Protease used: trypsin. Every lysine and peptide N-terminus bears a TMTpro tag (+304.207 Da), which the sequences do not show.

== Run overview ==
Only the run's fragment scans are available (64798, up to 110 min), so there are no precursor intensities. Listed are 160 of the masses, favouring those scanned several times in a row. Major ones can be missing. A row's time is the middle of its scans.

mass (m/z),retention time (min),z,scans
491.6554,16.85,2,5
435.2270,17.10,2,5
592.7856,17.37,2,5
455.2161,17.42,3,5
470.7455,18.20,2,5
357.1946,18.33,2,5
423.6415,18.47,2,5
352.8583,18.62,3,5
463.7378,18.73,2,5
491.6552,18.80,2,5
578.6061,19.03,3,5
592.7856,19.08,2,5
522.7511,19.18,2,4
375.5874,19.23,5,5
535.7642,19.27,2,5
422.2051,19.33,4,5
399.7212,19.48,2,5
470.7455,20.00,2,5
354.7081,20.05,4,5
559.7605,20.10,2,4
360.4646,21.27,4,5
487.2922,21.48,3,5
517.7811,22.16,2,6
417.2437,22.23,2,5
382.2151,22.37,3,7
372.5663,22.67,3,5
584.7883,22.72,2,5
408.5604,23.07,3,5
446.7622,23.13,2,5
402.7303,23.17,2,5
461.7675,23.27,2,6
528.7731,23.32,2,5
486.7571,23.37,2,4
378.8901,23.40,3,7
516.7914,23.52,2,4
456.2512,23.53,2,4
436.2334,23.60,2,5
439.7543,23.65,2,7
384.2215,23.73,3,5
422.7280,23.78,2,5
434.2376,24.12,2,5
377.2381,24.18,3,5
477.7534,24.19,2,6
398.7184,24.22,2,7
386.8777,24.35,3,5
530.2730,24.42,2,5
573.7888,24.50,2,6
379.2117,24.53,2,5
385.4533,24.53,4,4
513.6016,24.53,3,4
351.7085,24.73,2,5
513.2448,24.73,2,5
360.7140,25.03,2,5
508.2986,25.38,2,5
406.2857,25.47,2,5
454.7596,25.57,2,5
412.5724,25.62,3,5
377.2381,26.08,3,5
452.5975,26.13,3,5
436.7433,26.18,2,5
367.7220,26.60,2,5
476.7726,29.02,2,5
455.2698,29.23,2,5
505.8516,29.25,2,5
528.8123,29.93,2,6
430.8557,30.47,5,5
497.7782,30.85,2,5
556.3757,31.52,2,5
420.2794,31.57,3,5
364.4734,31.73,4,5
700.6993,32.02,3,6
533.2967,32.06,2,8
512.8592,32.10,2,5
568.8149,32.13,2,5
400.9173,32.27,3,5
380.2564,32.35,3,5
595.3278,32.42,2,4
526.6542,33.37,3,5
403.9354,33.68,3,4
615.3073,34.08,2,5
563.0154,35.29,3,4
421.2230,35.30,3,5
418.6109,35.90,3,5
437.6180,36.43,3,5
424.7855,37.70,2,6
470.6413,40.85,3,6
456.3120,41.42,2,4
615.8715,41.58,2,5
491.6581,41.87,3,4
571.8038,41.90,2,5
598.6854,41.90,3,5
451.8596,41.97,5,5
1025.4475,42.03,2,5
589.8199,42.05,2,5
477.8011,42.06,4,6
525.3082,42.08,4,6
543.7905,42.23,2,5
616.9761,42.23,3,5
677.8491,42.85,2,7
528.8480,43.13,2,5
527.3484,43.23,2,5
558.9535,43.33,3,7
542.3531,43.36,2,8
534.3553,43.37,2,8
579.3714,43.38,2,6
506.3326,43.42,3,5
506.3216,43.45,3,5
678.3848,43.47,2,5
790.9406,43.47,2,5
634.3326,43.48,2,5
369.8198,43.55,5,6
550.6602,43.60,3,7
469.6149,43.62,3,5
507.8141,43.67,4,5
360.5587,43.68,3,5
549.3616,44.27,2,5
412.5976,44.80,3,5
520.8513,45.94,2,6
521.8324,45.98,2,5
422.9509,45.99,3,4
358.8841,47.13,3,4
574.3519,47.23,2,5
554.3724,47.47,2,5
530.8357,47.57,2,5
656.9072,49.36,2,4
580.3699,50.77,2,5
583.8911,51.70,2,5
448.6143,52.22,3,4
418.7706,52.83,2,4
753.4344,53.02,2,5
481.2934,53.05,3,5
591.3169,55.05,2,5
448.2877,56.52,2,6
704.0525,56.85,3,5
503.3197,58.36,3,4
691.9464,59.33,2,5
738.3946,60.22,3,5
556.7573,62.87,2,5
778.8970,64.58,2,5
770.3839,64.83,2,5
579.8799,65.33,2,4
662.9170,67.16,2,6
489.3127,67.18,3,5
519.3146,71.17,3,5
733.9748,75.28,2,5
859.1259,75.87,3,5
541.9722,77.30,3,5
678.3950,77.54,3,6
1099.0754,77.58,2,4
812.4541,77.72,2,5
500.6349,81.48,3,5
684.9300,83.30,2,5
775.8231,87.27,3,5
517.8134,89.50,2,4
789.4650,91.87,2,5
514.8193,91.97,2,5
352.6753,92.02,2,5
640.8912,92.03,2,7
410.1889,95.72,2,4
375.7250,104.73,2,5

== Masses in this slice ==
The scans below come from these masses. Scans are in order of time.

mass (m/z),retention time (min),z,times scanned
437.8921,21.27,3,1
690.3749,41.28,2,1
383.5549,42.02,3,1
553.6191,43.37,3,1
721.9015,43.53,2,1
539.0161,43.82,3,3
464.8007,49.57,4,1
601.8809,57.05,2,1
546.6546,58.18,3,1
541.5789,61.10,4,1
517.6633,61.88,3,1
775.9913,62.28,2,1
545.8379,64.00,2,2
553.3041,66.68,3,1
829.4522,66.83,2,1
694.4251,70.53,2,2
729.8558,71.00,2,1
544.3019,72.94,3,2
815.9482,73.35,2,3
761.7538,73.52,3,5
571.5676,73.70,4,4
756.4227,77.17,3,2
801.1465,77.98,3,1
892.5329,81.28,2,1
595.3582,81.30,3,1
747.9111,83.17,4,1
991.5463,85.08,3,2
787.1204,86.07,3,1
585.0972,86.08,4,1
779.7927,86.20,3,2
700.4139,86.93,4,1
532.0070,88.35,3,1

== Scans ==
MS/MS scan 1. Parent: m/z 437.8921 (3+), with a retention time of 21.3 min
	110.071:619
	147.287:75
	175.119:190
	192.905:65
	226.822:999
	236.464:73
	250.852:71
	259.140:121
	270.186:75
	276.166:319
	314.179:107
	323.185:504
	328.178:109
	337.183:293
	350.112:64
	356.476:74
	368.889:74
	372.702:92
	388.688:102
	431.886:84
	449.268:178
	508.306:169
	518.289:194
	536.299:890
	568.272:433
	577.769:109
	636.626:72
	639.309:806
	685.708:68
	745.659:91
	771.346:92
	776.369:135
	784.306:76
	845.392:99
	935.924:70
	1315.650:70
Likeliest peptide: SGSHAYETR, probability 99%
Fragment annotation:
  175.119 y1
  276.166 y2
  568.272 y4
  639.309 y5
  776.369 y6
  388.688 y6 2+
  449.268 b2
  536.299 b3
  337.183 b4 2+
  372.702 b5 2+
  259.140 y2-NH3
  845.392 y7-H2O
  518.289 b3-H2O
  328.178 b4-H2O 2+
  508.306 a3
  431.886 precursor-H2O 3+
  110.071 imm. H

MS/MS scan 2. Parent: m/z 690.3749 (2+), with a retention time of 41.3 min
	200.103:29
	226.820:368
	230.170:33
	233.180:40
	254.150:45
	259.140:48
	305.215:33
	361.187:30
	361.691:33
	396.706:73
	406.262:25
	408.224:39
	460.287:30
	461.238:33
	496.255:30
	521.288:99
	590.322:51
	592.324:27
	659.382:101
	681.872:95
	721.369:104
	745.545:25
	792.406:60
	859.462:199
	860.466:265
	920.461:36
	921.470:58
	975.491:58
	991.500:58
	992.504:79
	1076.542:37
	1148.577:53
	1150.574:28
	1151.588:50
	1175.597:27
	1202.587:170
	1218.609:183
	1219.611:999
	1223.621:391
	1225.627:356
Likeliest peptide: TDAEAQALTR, probability 99%
Fragment annotation:
  460.287 y4
  659.382 y6
  859.462 y8
  406.262 b1
  521.288 b2
  592.324 b3
  721.369 b4
  792.406 b5
  920.461 b6
  991.500 b7
  259.140 y2-NH3
  305.215 cleaved tag

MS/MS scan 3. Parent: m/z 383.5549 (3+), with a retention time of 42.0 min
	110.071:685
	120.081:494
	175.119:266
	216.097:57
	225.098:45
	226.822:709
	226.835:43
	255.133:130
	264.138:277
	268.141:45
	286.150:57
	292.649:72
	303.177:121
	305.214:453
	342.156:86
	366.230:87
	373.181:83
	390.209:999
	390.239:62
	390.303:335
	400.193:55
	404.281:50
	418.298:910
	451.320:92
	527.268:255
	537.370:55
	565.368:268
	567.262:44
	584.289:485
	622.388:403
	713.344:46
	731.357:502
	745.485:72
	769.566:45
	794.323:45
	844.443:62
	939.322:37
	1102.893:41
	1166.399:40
Likeliest peptide: LFGHSQR, probability 99%
Fragment annotation:
  175.119 y1
  303.177 y2
  390.209 y3
  527.268 y4
  264.138 y4 2+
  584.289 y5
  292.649 y5 2+
  731.357 y6
  418.298 b1
  565.368 b2
  622.388 b3
  286.150 y2-NH3
  373.181 y3-NH3
  255.133 y4-H2O 2+
  567.262 y5-NH3
  713.344 y6-H2O
  390.303 a1
  537.370 a2
  216.097 SQ internal
  225.098 HS internal
  342.156 FGH internal
  110.071 imm. H
  120.081 imm. F
  305.214 cleaved tag

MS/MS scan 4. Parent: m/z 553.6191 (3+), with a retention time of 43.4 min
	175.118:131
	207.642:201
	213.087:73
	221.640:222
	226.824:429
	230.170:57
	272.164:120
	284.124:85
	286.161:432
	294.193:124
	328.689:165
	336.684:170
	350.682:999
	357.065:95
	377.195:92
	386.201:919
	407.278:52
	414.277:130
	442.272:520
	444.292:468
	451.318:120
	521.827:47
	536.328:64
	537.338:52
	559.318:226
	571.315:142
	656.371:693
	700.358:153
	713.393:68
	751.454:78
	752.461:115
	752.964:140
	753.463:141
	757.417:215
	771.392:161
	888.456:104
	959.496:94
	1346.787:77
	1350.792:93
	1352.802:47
Likeliest peptide: HEEAMTPDAVVR, probability 99%
Fragment annotation:
  175.118 y1
  444.292 y4
  559.318 y5
  656.371 y6
  328.689 y6 2+
  757.417 y7
  888.456 y8
  959.496 y9
  442.272 b1
  221.640 b1 2+
  571.315 b2
  286.161 b2 2+
  700.358 b3
  350.682 b3 2+
  771.392 b4
  386.201 b4 2+
  377.195 b4-H2O 2+
  414.277 a1
  213.087 PD internal
  284.124 PDA internal

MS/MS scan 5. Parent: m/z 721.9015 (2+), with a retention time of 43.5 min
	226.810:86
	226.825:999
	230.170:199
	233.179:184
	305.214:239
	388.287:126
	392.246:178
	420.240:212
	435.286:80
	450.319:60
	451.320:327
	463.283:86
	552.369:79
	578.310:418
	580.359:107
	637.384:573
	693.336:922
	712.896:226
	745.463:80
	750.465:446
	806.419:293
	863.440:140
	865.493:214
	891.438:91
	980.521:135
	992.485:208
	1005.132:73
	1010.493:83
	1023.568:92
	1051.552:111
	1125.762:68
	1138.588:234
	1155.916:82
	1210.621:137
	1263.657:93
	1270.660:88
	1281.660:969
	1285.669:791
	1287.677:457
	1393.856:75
Likeliest peptide: SADDIGEK, probability 99%
Fragment annotation:
  451.320 y1
  580.359 y2
  637.384 y3
  750.465 y4
  865.493 y5
  980.521 y6
  1051.552 y7
  392.246 b1
  463.283 b2
  578.310 b3
  693.336 b4
  806.419 b5
  863.440 b6
  992.485 b7
  435.286 a2
  712.896 precursor-H2O 2+
  305.214 cleaved tag

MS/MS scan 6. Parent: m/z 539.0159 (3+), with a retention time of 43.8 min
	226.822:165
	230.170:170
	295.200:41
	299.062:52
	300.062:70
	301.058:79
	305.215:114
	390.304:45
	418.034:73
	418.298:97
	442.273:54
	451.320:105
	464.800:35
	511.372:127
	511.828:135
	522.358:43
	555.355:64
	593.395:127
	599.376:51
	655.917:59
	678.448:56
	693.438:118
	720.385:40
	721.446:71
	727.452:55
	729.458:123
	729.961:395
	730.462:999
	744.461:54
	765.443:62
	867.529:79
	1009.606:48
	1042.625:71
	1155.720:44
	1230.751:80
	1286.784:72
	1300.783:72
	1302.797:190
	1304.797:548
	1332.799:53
Likeliest peptide: IKGDAAK, probability 90%
Fragment annotation:
  451.320 y1
  522.358 y2
  593.395 y3
  765.443 y5
  599.376 y6 2+
  418.298 b1
  511.828 b4 2+
  390.304 a1
  305.215 cleaved tag

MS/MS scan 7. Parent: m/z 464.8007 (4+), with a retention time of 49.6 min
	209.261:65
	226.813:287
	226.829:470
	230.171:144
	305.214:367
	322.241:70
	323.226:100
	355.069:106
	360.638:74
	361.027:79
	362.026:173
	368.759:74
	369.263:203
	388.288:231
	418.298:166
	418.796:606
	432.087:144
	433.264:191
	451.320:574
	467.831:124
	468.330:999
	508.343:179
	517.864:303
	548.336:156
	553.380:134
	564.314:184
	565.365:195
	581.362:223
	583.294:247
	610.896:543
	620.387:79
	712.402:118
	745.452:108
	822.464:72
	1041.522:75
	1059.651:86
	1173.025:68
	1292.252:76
Likeliest peptide: KVVVADANK, probability 99%
Fragment annotation:
  451.320 y1
  565.365 y2
  822.464 y5
  369.263 b1 2+
  418.796 b2 2+
  468.330 b3 2+
  517.864 b4 2+
  553.380 b5 2+
  610.896 b6 2+
  548.336 y2-NH3
  305.214 cleaved tag

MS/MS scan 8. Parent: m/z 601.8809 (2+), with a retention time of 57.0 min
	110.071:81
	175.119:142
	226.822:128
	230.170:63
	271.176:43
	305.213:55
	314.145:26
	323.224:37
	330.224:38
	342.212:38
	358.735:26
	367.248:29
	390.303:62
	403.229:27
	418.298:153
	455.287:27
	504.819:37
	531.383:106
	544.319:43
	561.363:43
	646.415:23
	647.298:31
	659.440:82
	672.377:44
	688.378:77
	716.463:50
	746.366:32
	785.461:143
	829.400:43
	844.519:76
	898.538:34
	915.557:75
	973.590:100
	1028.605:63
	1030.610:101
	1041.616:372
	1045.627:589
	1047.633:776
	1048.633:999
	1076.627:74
Likeliest peptide: ILQGQALR, probability 99%
Fragment annotation:
  175.119 y1
  544.319 y5
  672.377 y6
  785.461 y7
  418.298 b1
  531.383 b2
  659.440 b3
  716.463 b4
  844.519 b5
  915.557 b6
  271.176 y2-NH3
  342.212 y3-NH3
  898.538 b6-NH3
  390.303 a1
  314.145 QGQ internal
  305.213 cleaved tag

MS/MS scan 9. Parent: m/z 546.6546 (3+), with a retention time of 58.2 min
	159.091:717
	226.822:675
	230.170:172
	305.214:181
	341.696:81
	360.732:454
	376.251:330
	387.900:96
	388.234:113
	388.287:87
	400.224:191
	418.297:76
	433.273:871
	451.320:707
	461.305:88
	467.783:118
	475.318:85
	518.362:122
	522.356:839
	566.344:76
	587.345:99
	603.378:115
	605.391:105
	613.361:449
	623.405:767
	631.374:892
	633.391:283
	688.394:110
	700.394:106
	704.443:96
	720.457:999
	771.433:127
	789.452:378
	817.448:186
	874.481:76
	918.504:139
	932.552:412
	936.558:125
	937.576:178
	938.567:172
Likeliest peptide: AGPTWTPTAK, probability 99%
Fragment annotation:
  451.320 y1
  522.356 y2
  623.405 y3
  720.457 y4
  360.732 y4 2+
  376.251 b1
  433.273 b2
  631.374 b4
  817.448 b5
  918.504 b6
  605.391 y3-H2O
  613.361 b4-H2O
  603.378 a4
  789.452 a5
  159.091 imm. W
  305.214 cleaved tag

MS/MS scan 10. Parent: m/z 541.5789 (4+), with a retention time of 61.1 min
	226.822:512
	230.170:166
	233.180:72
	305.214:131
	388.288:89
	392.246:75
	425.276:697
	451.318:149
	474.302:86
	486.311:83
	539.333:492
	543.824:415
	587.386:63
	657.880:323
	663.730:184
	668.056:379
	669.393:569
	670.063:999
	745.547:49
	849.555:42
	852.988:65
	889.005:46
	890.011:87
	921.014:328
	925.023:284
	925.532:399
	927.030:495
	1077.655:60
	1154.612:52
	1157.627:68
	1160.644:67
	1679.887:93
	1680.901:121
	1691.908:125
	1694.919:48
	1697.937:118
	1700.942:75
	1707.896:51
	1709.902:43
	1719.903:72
Likeliest peptide: SFKDLDLKER, probability 85%
Fragment annotation:
  425.276 y4 2+
  1077.655 y6
  539.333 y6 2+
  392.246 b1
  486.311 b3 2+
  543.824 b4 2+
  657.880 b6 2+
  663.730 b9 3+
  305.214 cleaved tag

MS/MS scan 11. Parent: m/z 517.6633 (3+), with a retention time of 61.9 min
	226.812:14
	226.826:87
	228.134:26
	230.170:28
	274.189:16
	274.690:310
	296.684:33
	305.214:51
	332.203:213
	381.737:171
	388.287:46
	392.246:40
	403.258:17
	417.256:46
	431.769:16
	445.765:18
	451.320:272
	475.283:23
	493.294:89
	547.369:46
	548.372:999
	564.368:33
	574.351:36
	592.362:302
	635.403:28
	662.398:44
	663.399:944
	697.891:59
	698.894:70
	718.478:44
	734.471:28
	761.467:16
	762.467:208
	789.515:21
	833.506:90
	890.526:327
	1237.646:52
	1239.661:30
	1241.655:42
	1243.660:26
Likeliest peptide: STVAVAGLPK, probability 99%
Fragment annotation:
  451.320 y1
  548.372 y2
  274.690 y2 2+
  718.478 y4
  789.515 y5
  392.246 b1
  493.294 b2
  592.362 b3
  663.399 b4
  762.467 b5
  833.506 b6
  890.526 b7
  475.283 b2-H2O
  574.351 b3-H2O
  564.368 a3
  635.403 a4
  734.471 a5
  228.134 VAG internal
  305.214 cleaved tag

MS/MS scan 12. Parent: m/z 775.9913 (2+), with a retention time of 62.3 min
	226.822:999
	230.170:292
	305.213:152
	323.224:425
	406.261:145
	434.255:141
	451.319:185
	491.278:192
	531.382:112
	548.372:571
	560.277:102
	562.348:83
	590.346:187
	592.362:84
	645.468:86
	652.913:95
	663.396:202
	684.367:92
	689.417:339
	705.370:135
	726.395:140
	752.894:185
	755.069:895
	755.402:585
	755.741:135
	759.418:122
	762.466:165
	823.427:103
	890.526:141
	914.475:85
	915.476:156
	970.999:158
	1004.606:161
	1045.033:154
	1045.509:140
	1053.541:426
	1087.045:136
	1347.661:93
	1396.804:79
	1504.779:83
Same neutral mass as scan 11, in a different charge state and at about the same time. Recurring here: scan 11's b3, b4, b5, b7, y1 and y2.
Likeliest peptide: STVAVAGLPK, probability 95%
Fragment annotation:
  451.319 y1
  548.372 y2
  592.362 b3
  663.396 b4
  762.466 b5
  890.526 b7
  305.213 cleaved tag

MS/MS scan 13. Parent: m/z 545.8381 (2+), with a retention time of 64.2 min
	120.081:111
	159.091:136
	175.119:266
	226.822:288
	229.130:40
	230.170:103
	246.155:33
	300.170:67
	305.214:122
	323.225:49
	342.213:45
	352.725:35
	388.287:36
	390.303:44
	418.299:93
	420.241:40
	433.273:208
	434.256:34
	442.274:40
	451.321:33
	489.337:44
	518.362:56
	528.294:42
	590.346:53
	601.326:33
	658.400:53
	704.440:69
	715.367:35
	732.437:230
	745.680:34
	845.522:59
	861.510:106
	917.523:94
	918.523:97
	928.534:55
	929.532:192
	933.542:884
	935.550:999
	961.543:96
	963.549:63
Likeliest peptide: AGWLLAR, probability 90%
Fragment annotation:
  175.119 y1
  246.155 y2
  658.400 y5
  433.273 b2
  732.437 b4
  845.522 b5
  229.130 y2-NH3
  342.213 y3-NH3
  704.440 a4
  159.091 imm. W
  305.214 cleaved tag

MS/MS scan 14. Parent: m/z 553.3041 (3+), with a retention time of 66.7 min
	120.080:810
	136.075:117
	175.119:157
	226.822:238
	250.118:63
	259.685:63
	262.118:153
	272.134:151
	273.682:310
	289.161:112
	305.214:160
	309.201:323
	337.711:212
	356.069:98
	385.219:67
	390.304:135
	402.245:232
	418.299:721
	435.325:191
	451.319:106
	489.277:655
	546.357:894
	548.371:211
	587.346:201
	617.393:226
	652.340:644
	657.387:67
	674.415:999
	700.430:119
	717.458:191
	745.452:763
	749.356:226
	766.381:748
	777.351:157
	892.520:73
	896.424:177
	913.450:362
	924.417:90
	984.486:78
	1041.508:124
Likeliest peptide: LQAGAFNYSLNR, probability 99%
Fragment annotation:
  175.119 y1
  289.161 y2
  402.245 y3
  489.277 y4
  652.340 y5
  766.381 y6
  913.450 y7
  984.486 y8
  1041.508 y9
  418.299 b1
  546.357 b2
  617.393 b3
  674.415 b4
  745.452 b5
  892.520 b6
  272.134 y2-NH3
  385.219 y3-NH3
  749.356 y6-NH3
  896.424 y7-NH3
  657.387 b4-NH3
  390.304 a1
  717.458 a5
  262.118 FN internal
  120.080 imm. F
  136.075 imm. Y
  305.214 cleaved tag

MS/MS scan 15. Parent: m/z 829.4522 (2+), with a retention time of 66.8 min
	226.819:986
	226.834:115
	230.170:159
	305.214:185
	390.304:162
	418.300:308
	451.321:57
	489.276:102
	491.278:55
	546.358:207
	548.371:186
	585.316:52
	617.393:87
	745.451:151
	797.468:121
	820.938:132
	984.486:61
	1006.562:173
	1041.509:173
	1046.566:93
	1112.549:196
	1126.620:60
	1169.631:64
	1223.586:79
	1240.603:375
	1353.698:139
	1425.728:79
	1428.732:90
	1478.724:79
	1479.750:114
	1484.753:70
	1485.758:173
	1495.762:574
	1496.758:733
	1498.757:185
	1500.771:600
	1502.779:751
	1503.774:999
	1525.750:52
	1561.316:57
Same neutral mass as scan 14, at another charge and at about the same time. The peaks in common include that scan's b1, b2, b3, b5, y4, y8 and y9.
Likeliest peptide: LQAGAFNYSLNR, probability 99%
Fragment annotation:
  489.276 y4
  984.486 y8
  1041.509 y9
  1112.549 y10
  1240.603 y11
  418.300 b1
  546.358 b2
  617.393 b3
  745.451 b5
  1006.562 b7
  1169.631 b8
  1223.586 y11-NH3
  390.304 a1
  820.938 precursor-NH3 2+
  305.214 cleaved tag

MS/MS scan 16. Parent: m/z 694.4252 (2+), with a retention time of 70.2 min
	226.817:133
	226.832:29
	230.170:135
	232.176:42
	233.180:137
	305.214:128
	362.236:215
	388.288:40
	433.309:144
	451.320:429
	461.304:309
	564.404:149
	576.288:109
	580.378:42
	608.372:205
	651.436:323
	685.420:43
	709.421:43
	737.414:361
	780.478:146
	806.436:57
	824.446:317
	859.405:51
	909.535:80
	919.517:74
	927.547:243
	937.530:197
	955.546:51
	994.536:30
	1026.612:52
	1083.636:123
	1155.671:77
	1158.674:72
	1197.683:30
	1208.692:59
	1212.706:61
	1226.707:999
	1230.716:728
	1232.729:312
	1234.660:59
Likeliest peptide: GVFESLK, probability 99%
Fragment annotation:
  451.320 y1
  564.404 y2
  651.436 y3
  780.478 y4
  927.547 y5
  1026.612 y6
  362.236 b1
  461.304 b2
  608.372 b3
  737.414 b4
  824.446 b5
  937.530 b6
  909.535 y5-H2O
  806.436 b5-H2O
  919.517 b6-H2O
  433.309 a2
  580.378 a3
  709.421 a4
  685.420 precursor-H2O 2+
  305.214 cleaved tag

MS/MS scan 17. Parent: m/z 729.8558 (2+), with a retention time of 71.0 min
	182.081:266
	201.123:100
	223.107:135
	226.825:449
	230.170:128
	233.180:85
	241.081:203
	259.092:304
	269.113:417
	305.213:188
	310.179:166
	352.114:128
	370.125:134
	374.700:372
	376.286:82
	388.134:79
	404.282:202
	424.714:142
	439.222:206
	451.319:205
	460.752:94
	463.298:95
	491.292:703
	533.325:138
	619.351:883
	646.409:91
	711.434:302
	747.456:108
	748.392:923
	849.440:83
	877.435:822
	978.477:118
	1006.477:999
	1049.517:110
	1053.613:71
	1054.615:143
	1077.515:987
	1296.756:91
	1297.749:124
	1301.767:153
Likeliest peptide: WQEEEALSY, probability 99%
Fragment annotation:
  182.081 y1
  269.113 y2
  491.292 b1
  619.351 b2
  748.392 b3
  877.435 b4
  1006.477 b5
  1077.515 b6
  463.298 a1
  849.440 a4
  978.477 a5
  1049.517 a6
  201.123 LS internal
  241.081 EE-H2O internal
  259.092 EE internal
  370.125 EEE-H2O internal
  388.134 EEE internal
  305.213 cleaved tag

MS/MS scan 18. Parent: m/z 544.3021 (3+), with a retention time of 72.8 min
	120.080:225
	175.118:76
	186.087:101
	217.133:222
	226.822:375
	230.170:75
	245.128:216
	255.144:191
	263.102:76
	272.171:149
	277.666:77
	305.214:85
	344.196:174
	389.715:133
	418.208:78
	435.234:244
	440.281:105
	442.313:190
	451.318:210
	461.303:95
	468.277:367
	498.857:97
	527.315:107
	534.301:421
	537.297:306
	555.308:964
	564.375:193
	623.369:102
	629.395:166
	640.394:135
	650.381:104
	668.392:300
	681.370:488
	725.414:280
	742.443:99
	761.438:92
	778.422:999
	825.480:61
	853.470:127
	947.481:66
Likeliest peptide: YSIGQPFVYPR, probability 99%
Fragment annotation:
  175.118 y1
  272.171 y2
  435.234 y3
  534.301 y4
  681.370 y5
  778.422 y6
  389.715 y6 2+
  468.277 b1
  555.308 b2
  668.392 b3
  725.414 b4
  853.470 b5
  255.144 y2-NH3
  418.208 y3-NH3
  537.297 b2-H2O
  650.381 b3-H2O
  440.281 a1
  527.315 a2
  640.394 a3
  825.480 a5
  186.087 GQ internal
  217.133 PF-CO internal
  245.128 PF internal
  344.196 PFV internal
  120.080 imm. F
  305.214 cleaved tag

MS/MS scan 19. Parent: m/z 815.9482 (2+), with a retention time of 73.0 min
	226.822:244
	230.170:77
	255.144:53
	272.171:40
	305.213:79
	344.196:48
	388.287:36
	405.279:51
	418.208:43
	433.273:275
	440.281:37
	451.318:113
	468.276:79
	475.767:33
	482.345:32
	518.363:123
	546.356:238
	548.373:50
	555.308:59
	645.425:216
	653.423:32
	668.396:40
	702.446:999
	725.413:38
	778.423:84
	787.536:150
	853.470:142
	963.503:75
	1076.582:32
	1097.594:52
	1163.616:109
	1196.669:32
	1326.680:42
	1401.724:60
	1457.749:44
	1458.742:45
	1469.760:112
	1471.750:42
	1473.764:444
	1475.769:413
Same neutral mass as scan 18, at another charge and at about the same time. Shared peaks include scan 18's b1, b2, b3, b4, b5, y2 and y6.
Likeliest peptide: YSIGQPFVYPR, probability 99%
Fragment annotation:
  272.171 y2
  778.423 y6
  963.503 y8
  1076.582 y9
  1163.616 y10
  468.276 b1
  555.308 b2
  668.396 b3
  725.413 b4
  853.470 b5
  1097.594 b7
  1196.669 b8
  255.144 y2-NH3
  418.208 y3-NH3
  440.281 a1
  305.213 cleaved tag

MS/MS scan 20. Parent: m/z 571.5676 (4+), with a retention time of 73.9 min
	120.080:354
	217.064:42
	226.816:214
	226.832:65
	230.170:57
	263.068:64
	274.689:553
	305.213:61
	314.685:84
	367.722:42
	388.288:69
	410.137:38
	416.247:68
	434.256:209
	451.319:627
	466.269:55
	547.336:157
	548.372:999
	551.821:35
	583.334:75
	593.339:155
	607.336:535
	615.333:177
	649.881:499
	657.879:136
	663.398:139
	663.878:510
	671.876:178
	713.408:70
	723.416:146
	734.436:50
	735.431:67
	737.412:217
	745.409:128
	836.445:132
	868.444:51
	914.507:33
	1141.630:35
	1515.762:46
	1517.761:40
Likeliest peptide: EIPMRPGQLFM(+15.99)DPK, probability 99%
Fragment annotation:
  451.319 y1
  548.372 y2
  274.689 y2 2+
  663.398 y3
  434.256 b1
  547.336 b2
  466.269 b5 2+
  607.336 b8 2+
  663.878 b9 2+
  737.412 b10 2+
  868.444 b12 2+
  914.507 b5-NH3
  263.068 M(+15.99)D internal
  410.137 FM(+15.99)D internal
  120.080 imm. F
  305.213 cleaved tag

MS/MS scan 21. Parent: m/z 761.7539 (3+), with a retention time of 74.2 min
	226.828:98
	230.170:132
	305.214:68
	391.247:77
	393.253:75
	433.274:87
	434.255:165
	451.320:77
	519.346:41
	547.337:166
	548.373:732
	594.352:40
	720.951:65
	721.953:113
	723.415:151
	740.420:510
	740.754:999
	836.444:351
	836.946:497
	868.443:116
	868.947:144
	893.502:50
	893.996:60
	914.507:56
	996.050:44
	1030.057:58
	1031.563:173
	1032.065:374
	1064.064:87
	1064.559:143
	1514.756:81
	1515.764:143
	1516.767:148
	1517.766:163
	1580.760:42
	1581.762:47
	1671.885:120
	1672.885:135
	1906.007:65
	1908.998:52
Same neutral mass as scan 20, in a different charge state and at about the same time. The peaks in common include scan 20's b1, b2, b12 2+, y1 and y2.
Likeliest peptide: EIPMRPGQLFM(+15.99)DPK, probability 90%
Fragment annotation:
  451.320 y1
  548.373 y2
  868.947 y12 2+
  434.255 b1
  547.337 b2
  868.443 b12 2+
  893.502 y5-CH4SO
  914.507 b5-NH3
  1671.885 b12-CH4SO
  519.346 a2
  740.420 precursor-CH4SO 3+
  305.214 cleaved tag
  740.754 precursor-CH4SO 3+ isotope
  1672.885 b12-CH4SO isotope

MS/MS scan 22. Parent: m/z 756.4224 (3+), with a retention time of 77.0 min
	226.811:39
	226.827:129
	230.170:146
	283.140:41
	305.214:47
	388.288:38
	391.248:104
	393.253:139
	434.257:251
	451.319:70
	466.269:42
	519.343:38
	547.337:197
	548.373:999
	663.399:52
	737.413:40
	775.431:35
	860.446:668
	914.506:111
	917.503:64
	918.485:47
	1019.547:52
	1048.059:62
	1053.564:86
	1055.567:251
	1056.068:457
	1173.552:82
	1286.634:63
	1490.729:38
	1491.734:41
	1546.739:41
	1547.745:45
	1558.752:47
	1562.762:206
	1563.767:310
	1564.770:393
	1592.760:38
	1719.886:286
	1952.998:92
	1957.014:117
Relative to scan 21, this peptide measures about 15.99 Da lighter. The peaks in common include scan 21's b1, b2, y1 and y2. Moved by the same mass, divided by the ion's charge: scan 21's b12 2+ to 860.446.
Likeliest peptide: EIPMRPGQLFMDPK, probability 99%
Fragment annotation:
  451.319 y1
  548.373 y2
  663.399 y3
  917.503 y13 2+
  434.257 b1
  547.337 b2
  775.431 b4
  466.269 b5 2+
  737.413 b10 2+
  1719.886 b12
  860.446 b12 2+
  914.506 b5-NH3
  519.343 a2
  283.140 PGQ internal
  305.214 cleaved tag

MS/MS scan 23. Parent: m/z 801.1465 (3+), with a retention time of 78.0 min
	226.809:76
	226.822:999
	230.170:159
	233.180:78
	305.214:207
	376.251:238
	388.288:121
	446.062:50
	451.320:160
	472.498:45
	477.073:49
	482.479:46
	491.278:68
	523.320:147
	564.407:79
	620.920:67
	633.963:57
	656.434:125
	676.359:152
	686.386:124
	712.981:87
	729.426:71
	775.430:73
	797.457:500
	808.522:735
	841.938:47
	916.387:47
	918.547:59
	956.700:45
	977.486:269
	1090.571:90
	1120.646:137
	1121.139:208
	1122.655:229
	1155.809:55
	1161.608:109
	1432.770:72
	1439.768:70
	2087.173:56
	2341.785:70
Likeliest peptide: GEANVSDLAKPFLK, probability 99%
Fragment annotation:
  451.320 y1
  564.407 y2
  808.522 y4
  620.920 y5 2+
  656.434 y6 2+
  712.981 y7 2+
  491.278 b2
  676.359 b4
  775.430 b5
  977.486 b7
  1090.571 b8
  1161.608 b9
  797.457 b10 2+
  305.214 cleaved tag

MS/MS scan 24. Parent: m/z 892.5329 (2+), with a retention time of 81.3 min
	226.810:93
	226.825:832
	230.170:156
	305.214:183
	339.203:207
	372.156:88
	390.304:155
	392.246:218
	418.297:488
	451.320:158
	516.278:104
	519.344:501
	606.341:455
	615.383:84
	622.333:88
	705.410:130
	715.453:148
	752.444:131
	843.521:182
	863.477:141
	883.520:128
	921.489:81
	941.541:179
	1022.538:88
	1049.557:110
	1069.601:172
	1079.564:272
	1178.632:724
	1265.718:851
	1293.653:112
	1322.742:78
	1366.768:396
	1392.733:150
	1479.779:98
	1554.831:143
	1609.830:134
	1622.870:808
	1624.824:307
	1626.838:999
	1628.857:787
Likeliest peptide: LTPVGAPELVGSALR, probability 90%
Fragment annotation:
  941.541 y9
  1265.718 y13
  1366.768 y14
  418.297 b1
  519.344 b2
  843.521 b6
  390.304 a1
  883.520 precursor-H2O 2+
  305.214 cleaved tag
Looks chimeric with: SVDVGTWIAGVGYR/2 at m/z 892.49, with b3 606.341, y6 622.333, b4 705.410, b6 863.477, y8 921.489, y9 1022.538, b7 1049.557, y10 1079.564, y11 1178.632, y12 1293.653

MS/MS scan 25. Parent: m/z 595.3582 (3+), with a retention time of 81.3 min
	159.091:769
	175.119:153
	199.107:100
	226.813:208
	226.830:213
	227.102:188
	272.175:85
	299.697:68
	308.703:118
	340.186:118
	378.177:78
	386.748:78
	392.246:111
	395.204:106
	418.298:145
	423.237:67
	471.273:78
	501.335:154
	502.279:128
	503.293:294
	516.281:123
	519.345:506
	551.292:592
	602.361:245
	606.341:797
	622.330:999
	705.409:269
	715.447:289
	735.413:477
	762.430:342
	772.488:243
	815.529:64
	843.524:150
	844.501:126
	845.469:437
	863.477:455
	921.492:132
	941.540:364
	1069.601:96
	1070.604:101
The same neutral mass as scan 24, at another charge and at about the same time. Shared peaks include that scan's b1, b2, b6 and y9.
Likeliest peptide: LTPVGAPELVGSALR, probability 99%
Fragment annotation:
  175.119 y1
  503.293 y5
  602.361 y6
  715.447 y7
  941.540 y9
  471.273 y9 2+
  418.298 b1
  519.345 b2
  772.488 b5
  843.524 b6
  501.335 b2-H2O
  815.529 a6
  340.186 PEL internal
Looks chimeric with: SVDVGTWIAGVGYR/3 at m/z 595.33, with y3 395.204, y5 551.292, b3 606.341, y6 622.330, b4 705.409, y7 735.413, b5 762.430, b6 863.477, y8 921.492

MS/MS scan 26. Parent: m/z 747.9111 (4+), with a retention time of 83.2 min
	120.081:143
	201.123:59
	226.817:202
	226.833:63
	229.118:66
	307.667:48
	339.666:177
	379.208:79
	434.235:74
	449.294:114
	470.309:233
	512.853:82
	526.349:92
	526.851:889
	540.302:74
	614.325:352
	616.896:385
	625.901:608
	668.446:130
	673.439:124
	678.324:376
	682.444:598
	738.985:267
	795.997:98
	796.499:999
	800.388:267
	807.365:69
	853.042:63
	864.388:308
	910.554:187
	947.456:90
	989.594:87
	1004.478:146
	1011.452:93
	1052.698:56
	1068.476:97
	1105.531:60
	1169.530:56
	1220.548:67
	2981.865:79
Likeliest peptide: TTKLPTIIDIDTGFGEPM(+15.99)SATR, probability 99%
Fragment annotation:
  434.235 y4
  678.324 y6
  339.666 y6 2+
  807.365 y7
  864.388 y8
  1011.452 y9
  1068.476 y10
  1169.530 y11
  470.309 b3 2+
  1052.698 b4
  526.851 b4 2+
  625.901 b6 2+
  682.444 b7 2+
  738.985 b8 2+
  796.499 b9 2+
  853.042 b10 2+
  910.554 b11 2+
  989.594 b13 2+
  614.325 y6-CH4SO
  307.667 y6-CH4SO 2+
  800.388 y8-CH4SO
  947.456 y9-CH4SO
  1004.478 y10-CH4SO
  1105.531 y11-CH4SO
  1220.548 y12-CH4SO
  616.896 b6-H2O 2+
  673.439 b7-H2O 2+
  201.123 ID-CO internal
  229.118 ID internal
  540.302 PTIID internal
  120.081 imm. F

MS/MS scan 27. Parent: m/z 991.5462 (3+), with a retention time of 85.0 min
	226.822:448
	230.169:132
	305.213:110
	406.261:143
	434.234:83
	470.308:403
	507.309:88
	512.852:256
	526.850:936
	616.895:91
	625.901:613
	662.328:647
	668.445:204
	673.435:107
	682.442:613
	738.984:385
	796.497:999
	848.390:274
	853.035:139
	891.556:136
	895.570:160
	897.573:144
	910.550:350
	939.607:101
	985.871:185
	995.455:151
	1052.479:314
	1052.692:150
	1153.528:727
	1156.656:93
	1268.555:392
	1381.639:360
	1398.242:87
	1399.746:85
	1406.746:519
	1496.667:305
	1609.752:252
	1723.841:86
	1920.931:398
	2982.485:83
Relative to scan 26, this peptide measures about 16.00 Da lighter. The peaks in common include that scan's b4 2+, b6 2+, b7 2+, b8 2+, b9 2+, b10 2+, b11 2+ and y4. Shifted by that mass: scan 26's y6 to 662.328, y8 to 848.390, y9 to 995.455, y10 to 1052.479, y11 to 1153.528.
Likeliest peptide: TTKLPTIIDIDTGFGEPMSATR, probability 99%
Fragment annotation:
  434.234 y4
  662.328 y6
  848.390 y8
  995.455 y9
  1052.479 y10
  1153.528 y11
  1268.555 y12
  1381.639 y13
  1496.667 y14
  1609.752 y15
  1920.931 y18
  406.261 b1
  507.309 b2
  939.607 b3
  470.308 b3 2+
  1052.692 b4
  526.850 b4 2+
  625.901 b6 2+
  682.442 b7 2+
  738.984 b8 2+
  796.497 b9 2+
  853.035 b10 2+
  910.550 b11 2+
  1399.746 b21 2+
  616.895 b6-H2O 2+
  673.435 b7-H2O 2+
  985.871 precursor-NH3 3+
  305.213 cleaved tag

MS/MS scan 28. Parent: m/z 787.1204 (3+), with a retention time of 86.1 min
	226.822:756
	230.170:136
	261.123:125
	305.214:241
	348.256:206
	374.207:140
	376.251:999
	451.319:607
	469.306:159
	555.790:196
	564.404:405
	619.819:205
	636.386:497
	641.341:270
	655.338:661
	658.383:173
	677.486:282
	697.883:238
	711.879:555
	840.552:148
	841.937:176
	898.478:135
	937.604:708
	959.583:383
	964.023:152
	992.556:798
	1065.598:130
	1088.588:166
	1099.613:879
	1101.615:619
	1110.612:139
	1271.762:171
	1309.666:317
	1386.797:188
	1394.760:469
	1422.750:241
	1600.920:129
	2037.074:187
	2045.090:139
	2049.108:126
Likeliest peptide: not identified

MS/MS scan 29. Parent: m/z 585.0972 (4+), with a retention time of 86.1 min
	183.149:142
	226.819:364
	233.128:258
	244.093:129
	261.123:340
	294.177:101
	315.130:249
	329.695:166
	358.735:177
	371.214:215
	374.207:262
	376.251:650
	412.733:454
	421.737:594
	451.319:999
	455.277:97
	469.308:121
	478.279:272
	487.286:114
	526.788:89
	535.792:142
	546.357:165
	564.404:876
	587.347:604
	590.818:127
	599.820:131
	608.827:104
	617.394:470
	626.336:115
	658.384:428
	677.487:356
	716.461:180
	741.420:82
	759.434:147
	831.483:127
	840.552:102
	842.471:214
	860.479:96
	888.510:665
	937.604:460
Likeliest peptide: APNATTIDAGAIPYLLK, probability 99%
Fragment annotation:
  451.319 y1
  564.404 y2
  677.487 y3
  840.552 y4
  937.604 y5
  469.308 y5 2+
  376.251 b1
  587.347 b3
  658.384 b4
  759.434 b5
  860.479 b6
  741.420 b5-H2O
  842.471 b6-H2O
  233.128 PY-CO internal
  244.093 DAG internal
  261.123 PY internal
  315.130 DAGA internal
  374.207 IPY internal

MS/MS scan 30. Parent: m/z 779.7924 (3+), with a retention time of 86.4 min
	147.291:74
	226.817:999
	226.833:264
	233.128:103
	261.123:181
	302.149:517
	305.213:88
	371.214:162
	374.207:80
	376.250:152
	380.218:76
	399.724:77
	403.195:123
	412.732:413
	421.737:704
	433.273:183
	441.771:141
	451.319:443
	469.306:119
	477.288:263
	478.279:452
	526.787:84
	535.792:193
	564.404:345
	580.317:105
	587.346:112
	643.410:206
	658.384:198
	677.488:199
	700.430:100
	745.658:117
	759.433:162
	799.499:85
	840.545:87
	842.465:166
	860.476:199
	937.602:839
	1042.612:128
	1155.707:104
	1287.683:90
The same neutral mass as scan 29, in a different charge state and at about the same time. Shared peaks include scan 29's b5, b6, y1, y2, y3, y4, y5 and y5 2+.
Likeliest peptide: APNATTIDAGAIPYLLK, probability 99%
Fragment annotation:
  451.319 y1
  564.404 y2
  677.488 y3
  840.545 y4
  937.602 y5
  469.306 y5 2+
  376.250 b1
  587.346 b3
  658.384 b4
  759.433 b5
  860.476 b6
  1287.683 b11
  842.465 b6-H2O
  374.207 IPY internal
  305.213 cleaved tag

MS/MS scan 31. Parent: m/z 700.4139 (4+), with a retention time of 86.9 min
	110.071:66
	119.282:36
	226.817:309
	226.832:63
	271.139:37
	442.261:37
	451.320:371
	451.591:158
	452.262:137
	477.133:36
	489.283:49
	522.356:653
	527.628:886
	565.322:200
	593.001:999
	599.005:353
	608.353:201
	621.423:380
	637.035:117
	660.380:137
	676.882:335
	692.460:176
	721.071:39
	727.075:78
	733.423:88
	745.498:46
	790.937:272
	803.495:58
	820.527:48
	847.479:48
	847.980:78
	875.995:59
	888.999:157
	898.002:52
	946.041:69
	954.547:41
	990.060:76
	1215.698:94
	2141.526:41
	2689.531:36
Likeliest peptide: ERVVDQLAHIDLTLAQAVAK, probability 99%
Fragment annotation:
  451.320 y1
  522.356 y2
  621.423 y3
  692.460 y4
  452.262 b5 2+
  1215.698 b8
  608.353 b8 2+
  676.882 b9 2+
  451.591 b9 3+
  733.423 b10 2+
  489.283 b10 3+
  790.937 b11 2+
  527.628 b11 3+
  847.479 b12 2+
  565.322 b12 3+
  898.002 b13 2+
  599.005 b13 3+
  954.547 b14 2+
  990.060 b15 2+
  660.380 b15 3+
  803.495 y5-NH3
  888.999 b13-H2O 2+
  271.139 AQA internal
  110.071 imm. H
  847.980 b12 2+ isotope

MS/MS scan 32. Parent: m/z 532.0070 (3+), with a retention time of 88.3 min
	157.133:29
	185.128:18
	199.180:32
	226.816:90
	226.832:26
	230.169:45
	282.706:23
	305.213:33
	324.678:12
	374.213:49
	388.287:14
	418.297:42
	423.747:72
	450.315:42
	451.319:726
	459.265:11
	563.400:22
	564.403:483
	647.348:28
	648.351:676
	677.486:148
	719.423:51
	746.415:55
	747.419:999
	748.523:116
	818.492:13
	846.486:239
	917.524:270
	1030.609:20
Likeliest peptide: LDDVVALIK, probability 99%
Fragment annotation:
  451.319 y1
  564.403 y2
  282.706 y2 2+
  677.486 y3
  748.523 y4
  418.297 b1
  648.351 b3
  747.419 b4
  846.486 b5
  917.524 b6
  1030.609 b7
  719.423 a4
  818.492 a5
  157.133 AL-CO internal
  185.128 AL internal
  305.213 cleaved tag

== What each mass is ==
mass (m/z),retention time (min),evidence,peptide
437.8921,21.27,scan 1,SGSHAYETR
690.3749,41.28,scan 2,TDAEAQALTR
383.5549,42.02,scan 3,LFGHSQR
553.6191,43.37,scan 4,HEEAMTPDAVVR
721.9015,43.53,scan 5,SADDIGEK
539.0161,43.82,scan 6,IKGDAAK
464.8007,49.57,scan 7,KVVVADANK
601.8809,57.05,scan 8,ILQGQALR
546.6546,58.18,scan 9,AGPTWTPTAK
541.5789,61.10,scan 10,SFKDLDLKER
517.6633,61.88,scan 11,STVAVAGLPK
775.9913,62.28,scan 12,STVAVAGLPK
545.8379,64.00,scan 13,AGWLLAR
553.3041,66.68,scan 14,LQAGAFNYSLNR
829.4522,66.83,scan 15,LQAGAFNYSLNR
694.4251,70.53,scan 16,GVFESLK
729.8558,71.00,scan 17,WQEEEALSY
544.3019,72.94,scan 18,YSIGQPFVYPR
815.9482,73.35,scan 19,YSIGQPFVYPR
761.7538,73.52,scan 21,EIPMRPGQLFM(+15.99)DPK
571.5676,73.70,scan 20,EIPMRPGQLFM(+15.99)DPK
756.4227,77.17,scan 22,EIPMRPGQLFMDPK
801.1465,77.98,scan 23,GEANVSDLAKPFLK
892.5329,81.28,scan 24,LTPVGAPELVGSALR
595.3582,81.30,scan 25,LTPVGAPELVGSALR
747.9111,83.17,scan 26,TTKLPTIIDIDTGFGEPM(+15.99)SATR
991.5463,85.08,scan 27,TTKLPTIIDIDTGFGEPMSATR
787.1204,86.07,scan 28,no label
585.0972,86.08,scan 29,APNATTIDAGAIPYLLK
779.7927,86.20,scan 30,APNATTIDAGAIPYLLK
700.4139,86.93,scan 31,ERVVDQLAHIDLTLAQAVAK
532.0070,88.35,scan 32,LDDVVALIK